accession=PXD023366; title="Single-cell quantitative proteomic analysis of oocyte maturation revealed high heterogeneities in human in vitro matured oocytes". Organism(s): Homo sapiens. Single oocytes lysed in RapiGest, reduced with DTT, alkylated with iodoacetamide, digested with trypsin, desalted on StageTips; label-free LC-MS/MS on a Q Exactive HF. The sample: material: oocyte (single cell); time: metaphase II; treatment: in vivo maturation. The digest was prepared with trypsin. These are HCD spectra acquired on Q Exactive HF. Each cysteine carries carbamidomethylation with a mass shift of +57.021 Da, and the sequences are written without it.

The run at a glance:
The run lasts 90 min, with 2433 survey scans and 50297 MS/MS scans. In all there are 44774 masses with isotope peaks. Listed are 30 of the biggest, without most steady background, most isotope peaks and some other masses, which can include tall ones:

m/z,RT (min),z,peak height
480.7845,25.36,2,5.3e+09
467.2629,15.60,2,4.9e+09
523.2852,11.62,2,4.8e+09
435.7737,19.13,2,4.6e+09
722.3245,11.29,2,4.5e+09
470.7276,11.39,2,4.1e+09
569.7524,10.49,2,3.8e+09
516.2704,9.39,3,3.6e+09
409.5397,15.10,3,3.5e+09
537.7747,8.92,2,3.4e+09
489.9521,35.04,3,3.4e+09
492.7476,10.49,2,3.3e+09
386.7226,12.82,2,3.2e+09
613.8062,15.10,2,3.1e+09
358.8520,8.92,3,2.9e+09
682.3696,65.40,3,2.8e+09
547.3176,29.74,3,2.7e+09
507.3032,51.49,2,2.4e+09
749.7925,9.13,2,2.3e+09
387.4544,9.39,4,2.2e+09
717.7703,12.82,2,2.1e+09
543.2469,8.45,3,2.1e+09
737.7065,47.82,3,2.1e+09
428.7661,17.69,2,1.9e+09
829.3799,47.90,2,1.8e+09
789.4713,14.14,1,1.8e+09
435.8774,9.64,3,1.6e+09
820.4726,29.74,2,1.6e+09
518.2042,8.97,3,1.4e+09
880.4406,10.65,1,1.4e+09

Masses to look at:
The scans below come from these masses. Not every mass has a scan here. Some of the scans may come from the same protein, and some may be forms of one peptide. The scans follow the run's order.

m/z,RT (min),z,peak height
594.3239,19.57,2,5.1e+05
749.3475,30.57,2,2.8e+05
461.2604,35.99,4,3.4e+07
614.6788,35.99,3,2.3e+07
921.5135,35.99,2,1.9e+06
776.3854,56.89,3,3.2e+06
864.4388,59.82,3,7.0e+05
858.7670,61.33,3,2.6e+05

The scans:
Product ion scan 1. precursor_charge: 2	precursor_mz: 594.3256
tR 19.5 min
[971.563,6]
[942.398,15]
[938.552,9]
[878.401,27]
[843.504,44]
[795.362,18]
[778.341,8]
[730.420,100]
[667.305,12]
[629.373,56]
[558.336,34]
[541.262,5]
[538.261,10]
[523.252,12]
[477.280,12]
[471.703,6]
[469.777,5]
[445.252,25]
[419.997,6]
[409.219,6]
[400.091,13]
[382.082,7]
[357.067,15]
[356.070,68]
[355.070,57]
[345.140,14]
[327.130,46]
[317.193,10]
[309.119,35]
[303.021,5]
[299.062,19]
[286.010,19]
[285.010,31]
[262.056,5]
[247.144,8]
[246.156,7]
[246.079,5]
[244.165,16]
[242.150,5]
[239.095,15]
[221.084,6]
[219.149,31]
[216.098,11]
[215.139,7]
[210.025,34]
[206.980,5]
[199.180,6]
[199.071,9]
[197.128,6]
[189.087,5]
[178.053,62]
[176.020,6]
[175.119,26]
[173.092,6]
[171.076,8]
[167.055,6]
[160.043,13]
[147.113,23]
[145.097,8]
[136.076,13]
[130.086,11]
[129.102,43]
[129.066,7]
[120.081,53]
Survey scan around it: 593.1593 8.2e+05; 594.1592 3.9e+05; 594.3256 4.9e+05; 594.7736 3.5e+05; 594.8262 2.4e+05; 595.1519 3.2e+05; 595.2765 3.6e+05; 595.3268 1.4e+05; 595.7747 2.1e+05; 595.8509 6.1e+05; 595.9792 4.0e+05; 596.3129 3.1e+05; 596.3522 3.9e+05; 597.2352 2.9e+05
First choice: ESQLTALQAAR, probability 99%
From: Citron Rho-interacting kinase (CIT, O14578)
Ions assigned:
[971.563,6] = y9
[942.398,15] = ?
[938.552,9] = ?
[878.401,27] = ?
[843.504,44] = y8
[795.362,18] = ?
[778.341,8] = ?
[730.420,100] = y7
[667.305,12] = ?
[629.373,56] = y6
[558.336,34] = y5
[541.262,5] = b5-H2O
[538.261,10] = ?
[523.252,12] = ?
[477.280,12] = y9-H2O^2
[471.703,6] = ?
[469.777,5] = ?
[445.252,25] = y4
[419.997,6] = ?
[409.219,6] = ?
[400.091,13] = ?
[382.082,7] = ?
[357.067,15] = ?
[356.070,68] = ?
[355.070,57] = ?
[345.140,14] = b3
[327.130,46] = b3-H2O
[317.193,10] = y3
[309.119,35] = ?
[303.021,5] = ?
[299.062,19] = ?
[286.010,19] = ?
[285.010,31] = ?
[262.056,5] = ?
[247.144,8] = ?
[246.156,7] = y2
[246.079,5] = ?
[244.165,16] = ?
[242.150,5] = ?
[239.095,15] = ?
[221.084,6] = ?
[219.149,31] = ?
[216.098,11] = ?
[215.139,7] = ?
[210.025,34] = ?
[206.980,5] = ?
[199.180,6] = ?
[199.071,9] = b2-H2O
[197.128,6] = ?
[189.087,5] = a2
[178.053,62] = ?
[176.020,6] = ?
[175.119,26] = y1
[173.092,6] = ?
[171.076,8] = ?
[167.055,6] = ?
[160.043,13] = ?
[147.113,23] = ?
[145.097,8] = ?
[136.076,13] = ?
[130.086,11] = ?
[129.102,43] = ?
[129.066,7] = ?
[120.081,53] = ?
Another precursor seems to contribute: FVM(+15.99)QEEFSR (2+, m/z 594.77): b2 247.144, y3 409.219, y4 538.261, y5 667.305, y6 795.362, y7 942.398

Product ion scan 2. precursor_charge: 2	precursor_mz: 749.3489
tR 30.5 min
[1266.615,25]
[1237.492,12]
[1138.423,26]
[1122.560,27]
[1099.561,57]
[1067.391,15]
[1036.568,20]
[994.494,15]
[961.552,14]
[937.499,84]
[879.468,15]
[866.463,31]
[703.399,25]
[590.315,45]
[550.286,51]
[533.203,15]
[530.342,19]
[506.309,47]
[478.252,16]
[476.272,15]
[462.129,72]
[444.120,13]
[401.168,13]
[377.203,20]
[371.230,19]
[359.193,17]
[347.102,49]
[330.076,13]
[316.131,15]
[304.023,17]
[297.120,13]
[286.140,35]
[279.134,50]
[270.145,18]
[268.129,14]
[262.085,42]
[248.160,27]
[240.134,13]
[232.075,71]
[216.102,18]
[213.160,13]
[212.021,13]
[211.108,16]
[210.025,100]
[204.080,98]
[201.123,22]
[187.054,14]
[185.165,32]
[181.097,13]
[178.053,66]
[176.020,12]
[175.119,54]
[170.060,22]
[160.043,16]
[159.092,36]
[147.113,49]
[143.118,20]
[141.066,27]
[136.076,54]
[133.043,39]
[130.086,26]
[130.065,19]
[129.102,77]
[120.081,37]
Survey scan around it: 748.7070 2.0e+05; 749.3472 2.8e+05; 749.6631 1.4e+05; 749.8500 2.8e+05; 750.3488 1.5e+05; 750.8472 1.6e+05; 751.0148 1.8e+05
First choice: CADDVAYINVETK, probability 99%
From: GSK3B-interacting protein (GSKIP, Q9P0R6)
Ions assigned:
[1266.615,25] = y11
[1237.492,12] = ?
[1138.423,26] = ?
[1122.560,27] = ?
[1099.561,57] = ?
[1067.391,15] = ?
[1036.568,20] = y9
[994.494,15] = ?
[961.552,14] = ?
[937.499,84] = y8
[879.468,15] = ?
[866.463,31] = y7
[703.399,25] = y6
[590.315,45] = y5
[550.286,51] = ?
[533.203,15] = ?
[530.342,19] = ?
[506.309,47] = ?
[478.252,16] = ?
[476.272,15] = y4
[462.129,72] = b4
[444.120,13] = b4-H2O
[401.168,13] = internal-ADDV
[377.203,20] = y3
[371.230,19] = ?
[359.193,17] = y3-H2O
[347.102,49] = b3
[330.076,13] = ?
[316.131,15] = ?
[304.023,17] = ?
[297.120,13] = ?
[286.140,35] = internal-DVA
[279.134,50] = ?
[270.145,18] = ?
[268.129,14] = ?
[262.085,42] = ?
[248.160,27] = y2
[240.134,13] = ?
[232.075,71] = b2
[216.102,18] = ?
[213.160,13] = ?
[212.021,13] = ?
[211.108,16] = ?
[210.025,100] = ?
[204.080,98] = a2
[201.123,22] = ?
[187.054,14] = ?
[185.165,32] = ?
[181.097,13] = ?
[178.053,66] = ?
[176.020,12] = ?
[175.119,54] = ?
[170.060,22] = ?
[160.043,16] = ?
[159.092,36] = ?
[147.113,49] = y1
[143.118,20] = ?
[141.066,27] = ?
[136.076,54] = imm. Y
[133.043,39] = a1
[130.086,26] = y1-NH3
[130.065,19] = ?
[129.102,77] = y1-H2O
[120.081,37] = ?

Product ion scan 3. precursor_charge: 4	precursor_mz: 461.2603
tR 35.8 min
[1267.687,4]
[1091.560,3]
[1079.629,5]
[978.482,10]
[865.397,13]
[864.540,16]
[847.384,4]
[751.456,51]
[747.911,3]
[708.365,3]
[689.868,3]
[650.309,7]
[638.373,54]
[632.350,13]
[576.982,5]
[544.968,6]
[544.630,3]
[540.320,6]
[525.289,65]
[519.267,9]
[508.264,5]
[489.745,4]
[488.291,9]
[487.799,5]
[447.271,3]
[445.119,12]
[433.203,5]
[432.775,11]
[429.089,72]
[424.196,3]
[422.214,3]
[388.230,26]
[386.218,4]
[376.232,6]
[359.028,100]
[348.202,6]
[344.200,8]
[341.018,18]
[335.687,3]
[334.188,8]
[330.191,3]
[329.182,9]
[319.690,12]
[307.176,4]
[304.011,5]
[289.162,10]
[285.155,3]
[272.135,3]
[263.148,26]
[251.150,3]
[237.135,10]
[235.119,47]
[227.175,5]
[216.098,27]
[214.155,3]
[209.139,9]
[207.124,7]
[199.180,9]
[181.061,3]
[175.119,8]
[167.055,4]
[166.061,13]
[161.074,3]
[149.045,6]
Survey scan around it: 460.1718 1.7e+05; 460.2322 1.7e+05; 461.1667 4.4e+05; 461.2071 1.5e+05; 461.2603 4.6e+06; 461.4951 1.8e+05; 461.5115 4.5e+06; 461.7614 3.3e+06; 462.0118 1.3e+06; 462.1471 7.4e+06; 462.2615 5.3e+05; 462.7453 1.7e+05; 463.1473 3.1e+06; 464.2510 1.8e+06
First choice: IPHVQGMSQILIHVNR, probability 99%
From: KH domain-containing protein 3 (KHDC3L, Q587J8)
Ions assigned:
[1267.687,4] = y11
[1091.560,3] = b10
[1079.629,5] = y9
[978.482,10] = b9
[865.397,13] = ?
[864.540,16] = y7
[847.384,4] = ?
[751.456,51] = y6
[747.911,3] = y13^2
[708.365,3] = ?
[689.868,3] = y12-NH3^2
[650.309,7] = internal-PHVQGM
[638.373,54] = y5
[632.350,13] = b6
[576.982,5] = y15^3
[544.968,6] = y14^3 iso1
[544.630,3] = y14^3
[540.320,6] = y9^2
[525.289,65] = y4
[519.267,9] = internal-PHVQG
[508.264,5] = y4-NH3
[489.745,4] = b9^2
[488.291,9] = y8-NH3^2
[487.799,5] = ?
[447.271,3] = b4
[445.119,12] = ?
[433.203,5] = ?
[432.775,11] = y7^2
[429.089,72] = ?
[424.196,3] = ?
[422.214,3] = internal-HVQG
[388.230,26] = y3
[386.218,4] = ?
[376.232,6] = y6^2
[359.028,100] = ?
[348.202,6] = b3
[344.200,8] = ?
[341.018,18] = ?
[335.687,3] = ?
[334.188,8] = internal-PHV
[330.191,3] = b3-H2O
[329.182,9] = internal-SQI
[319.690,12] = y5^2
[307.176,4] = ?
[304.011,5] = ?
[289.162,10] = y2
[285.155,3] = internal-VQG
[272.135,3] = y2-NH3
[263.148,26] = y4^2
[251.150,3] = internal-IH
[237.135,10] = internal-HV
[235.119,47] = internal-PH
[227.175,5] = internal-IL
[216.098,27] = internal-SQ
[214.155,3] = ?
[209.139,9] = internal-HV-CO
[207.124,7] = internal-PH-CO
[199.180,9] = internal-IL-CO
[181.061,3] = ?
[175.119,8] = y1
[167.055,4] = ?
[166.061,13] = ?
[161.074,3] = ?
[149.045,6] = ?

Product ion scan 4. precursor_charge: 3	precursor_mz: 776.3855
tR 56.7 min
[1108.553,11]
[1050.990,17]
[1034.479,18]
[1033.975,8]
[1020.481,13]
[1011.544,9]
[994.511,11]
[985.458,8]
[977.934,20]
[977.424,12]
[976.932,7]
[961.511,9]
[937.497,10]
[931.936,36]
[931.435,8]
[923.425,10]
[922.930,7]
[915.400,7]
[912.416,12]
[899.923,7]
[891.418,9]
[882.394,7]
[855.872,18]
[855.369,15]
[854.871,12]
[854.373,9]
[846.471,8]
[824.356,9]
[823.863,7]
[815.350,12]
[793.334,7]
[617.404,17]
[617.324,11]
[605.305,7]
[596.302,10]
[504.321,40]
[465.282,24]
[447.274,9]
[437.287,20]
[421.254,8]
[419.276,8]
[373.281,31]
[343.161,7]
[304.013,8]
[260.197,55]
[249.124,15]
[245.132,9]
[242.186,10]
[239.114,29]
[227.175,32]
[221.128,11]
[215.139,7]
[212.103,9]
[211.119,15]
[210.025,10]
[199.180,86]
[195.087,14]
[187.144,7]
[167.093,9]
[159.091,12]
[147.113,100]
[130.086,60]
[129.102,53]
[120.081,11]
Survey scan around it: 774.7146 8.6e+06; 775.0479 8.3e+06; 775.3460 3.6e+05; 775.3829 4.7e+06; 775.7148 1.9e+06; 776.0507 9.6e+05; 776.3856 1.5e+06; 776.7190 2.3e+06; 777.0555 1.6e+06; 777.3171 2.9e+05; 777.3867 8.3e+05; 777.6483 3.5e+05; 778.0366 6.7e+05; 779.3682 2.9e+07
First choice: no peptide assigned

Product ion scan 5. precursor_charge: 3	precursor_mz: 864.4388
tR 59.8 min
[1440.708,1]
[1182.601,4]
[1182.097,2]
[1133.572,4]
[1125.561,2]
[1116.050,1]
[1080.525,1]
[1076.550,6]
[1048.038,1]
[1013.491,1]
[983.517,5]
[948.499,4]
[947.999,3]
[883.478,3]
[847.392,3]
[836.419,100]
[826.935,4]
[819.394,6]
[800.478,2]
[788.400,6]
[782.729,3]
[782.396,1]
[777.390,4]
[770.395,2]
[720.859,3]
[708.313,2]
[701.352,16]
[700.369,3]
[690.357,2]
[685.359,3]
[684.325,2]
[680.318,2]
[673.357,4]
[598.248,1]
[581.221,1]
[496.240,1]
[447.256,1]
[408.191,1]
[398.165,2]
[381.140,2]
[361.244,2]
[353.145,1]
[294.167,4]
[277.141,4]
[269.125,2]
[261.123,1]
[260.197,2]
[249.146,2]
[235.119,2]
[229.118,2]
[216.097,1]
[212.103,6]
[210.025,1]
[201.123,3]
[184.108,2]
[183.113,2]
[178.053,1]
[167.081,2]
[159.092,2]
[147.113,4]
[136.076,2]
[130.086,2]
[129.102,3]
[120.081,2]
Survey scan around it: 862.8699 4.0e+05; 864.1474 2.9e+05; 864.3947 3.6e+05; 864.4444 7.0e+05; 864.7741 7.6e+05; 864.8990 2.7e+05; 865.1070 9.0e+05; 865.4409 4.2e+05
First choice: LDPNGEAEILVFGRPSYQEDTIK, probability 99%
From: KH domain-containing protein 3 (KHDC3L, Q587J8)
Ions assigned:
[1440.708,1] = y12
[1182.601,4] = y21^2 iso1
[1182.097,2] = y21^2
[1133.572,4] = y20^2
[1125.561,2] = ?
[1116.050,1] = ?
[1080.525,1] = y9
[1076.550,6] = y19^2
[1048.038,1] = y18^2
[1013.491,1] = ?
[983.517,5] = y17^2
[948.499,4] = y16^2 iso1
[947.999,3] = y16^2
[883.478,3] = y15^2
[847.392,3] = ?
[836.419,100] = ?
[826.935,4] = y14^2
[819.394,6] = ?
[800.478,2] = ?
[788.400,6] = y21^3
[782.729,3] = ?
[782.396,1] = ?
[777.390,4] = ?
[770.395,2] = y13^2
[720.859,3] = y12^2
[708.313,2] = ?
[701.352,16] = ?
[700.369,3] = ?
[690.357,2] = ?
[685.359,3] = ?
[684.325,2] = ?
[680.318,2] = ?
[673.357,4] = ?
[598.248,1] = internal-PNGEAE
[581.221,1] = ?
[496.240,1] = ?
[447.256,1] = ?
[408.191,1] = ?
[398.165,2] = internal-PNGE
[381.140,2] = ?
[361.244,2] = y3
[353.145,1] = ?
[294.167,4] = ?
[277.141,4] = ?
[269.125,2] = internal-PNG
[261.123,1] = ?
[260.197,2] = y2
[249.146,2] = ?
[235.119,2] = ?
[229.118,2] = b2
[216.097,1] = ?
[212.103,6] = ?
[210.025,1] = ?
[201.123,3] = a2
[184.108,2] = ?
[183.113,2] = ?
[178.053,1] = ?
[167.081,2] = ?
[159.092,2] = ?
[147.113,4] = y1
[136.076,2] = imm. Y
[130.086,2] = y1-NH3
[129.102,3] = y1-H2O
[120.081,2] = imm. F

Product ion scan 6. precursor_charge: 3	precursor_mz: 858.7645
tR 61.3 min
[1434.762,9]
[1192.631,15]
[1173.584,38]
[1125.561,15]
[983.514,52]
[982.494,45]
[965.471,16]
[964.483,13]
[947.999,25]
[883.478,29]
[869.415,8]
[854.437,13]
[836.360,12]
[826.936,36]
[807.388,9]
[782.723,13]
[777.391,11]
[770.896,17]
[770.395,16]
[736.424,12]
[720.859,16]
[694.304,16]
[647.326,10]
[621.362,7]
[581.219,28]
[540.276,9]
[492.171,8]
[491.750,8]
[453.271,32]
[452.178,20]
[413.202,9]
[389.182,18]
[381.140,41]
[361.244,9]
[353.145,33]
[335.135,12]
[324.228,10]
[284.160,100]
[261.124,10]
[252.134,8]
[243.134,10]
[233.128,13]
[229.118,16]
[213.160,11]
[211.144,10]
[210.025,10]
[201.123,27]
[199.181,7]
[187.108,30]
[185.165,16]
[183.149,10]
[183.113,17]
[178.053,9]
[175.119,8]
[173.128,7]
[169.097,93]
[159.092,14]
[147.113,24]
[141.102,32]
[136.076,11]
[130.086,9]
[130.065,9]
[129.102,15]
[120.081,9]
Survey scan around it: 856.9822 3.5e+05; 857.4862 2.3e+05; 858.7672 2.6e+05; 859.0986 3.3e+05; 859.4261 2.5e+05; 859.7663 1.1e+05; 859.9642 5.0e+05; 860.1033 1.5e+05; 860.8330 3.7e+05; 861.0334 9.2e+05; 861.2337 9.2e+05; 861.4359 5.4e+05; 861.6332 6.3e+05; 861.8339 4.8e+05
First choice: LDPN(-17.03)GEAEILVFGRPSYQEDTIK, probability 35%
From: KH domain-containing protein 3 (KHDC3L, Q587J8), if the peptide is right
Ions assigned:
[1434.762,9] = ?
[1192.631,15] = ?
[1173.584,38] = y21^2
[1125.561,15] = ?
[983.514,52] = y17^2
[982.494,45] = ?
[965.471,16] = ?
[964.483,13] = ?
[947.999,25] = y16^2
[883.478,29] = y15^2
[869.415,8] = ?
[854.437,13] = ?
[836.360,12] = ?
[826.936,36] = y14^2
[807.388,9] = ?
[782.723,13] = y21^3
[777.391,11] = ?
[770.896,17] = y13^2 iso1
[770.395,16] = y13^2
[736.424,12] = ?
[720.859,16] = y12^2
[694.304,16] = ?
[647.326,10] = y11^2
[621.362,7] = ?
[581.219,28] = internal-PN(-17.03)GEAE
[540.276,9] = ?
[492.171,8] = ?
[491.750,8] = ?
[453.271,32] = ?
[452.178,20] = internal-PN(-17.03)GEA
[413.202,9] = ?
[389.182,18] = ?
[381.140,41] = internal-PN(-17.03)GE
[361.244,9] = y3
[353.145,33] = ?
[335.135,12] = ?
[324.228,10] = ?
[284.160,100] = ?
[261.124,10] = ?
[252.134,8] = ?
[243.134,10] = ?
[233.128,13] = ?
[229.118,16] = b2
[213.160,11] = ?
[211.144,10] = ?
[210.025,10] = ?
[201.123,27] = a2
[199.181,7] = ?
[187.108,30] = ?
[185.165,16] = ?
[183.149,10] = ?
[183.113,17] = ?
[178.053,9] = ?
[175.119,8] = ?
[173.128,7] = ?
[169.097,93] = ?
[159.092,14] = ?
[147.113,24] = y1
[141.102,32] = ?
[136.076,11] = imm. Y
[130.086,9] = y1-NH3
[130.065,9] = ?
[129.102,15] = y1-H2O
[120.081,9] = imm. F

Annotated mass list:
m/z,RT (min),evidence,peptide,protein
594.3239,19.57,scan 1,ESQLTALQAAR,CIT
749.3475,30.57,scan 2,CADDVAYINVETK,GSKIP
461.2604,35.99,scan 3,IPHVQGMSQILIHVNR,KHDC3L
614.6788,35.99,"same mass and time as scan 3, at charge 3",IPHVQGMSQILIHVNR,KHDC3L
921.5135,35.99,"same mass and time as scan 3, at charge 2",IPHVQGMSQILIHVNR,KHDC3L
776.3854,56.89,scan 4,unlabelled,-
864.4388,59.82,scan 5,LDPNGEAEILVFGRPSYQEDTIK,KHDC3L
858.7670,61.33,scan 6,LDPN(-17.03)GEAEILVFGRPSYQEDTIK (only a guess),"KHDC3L, if the peptide is right"

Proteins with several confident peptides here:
- Scans 3 and 5: 2 peptides of KH domain-containing protein 3 (KHDC3L, Q587J8). These scans cover residues 63-101 of its 217 residues. Scan 6 may belong here too.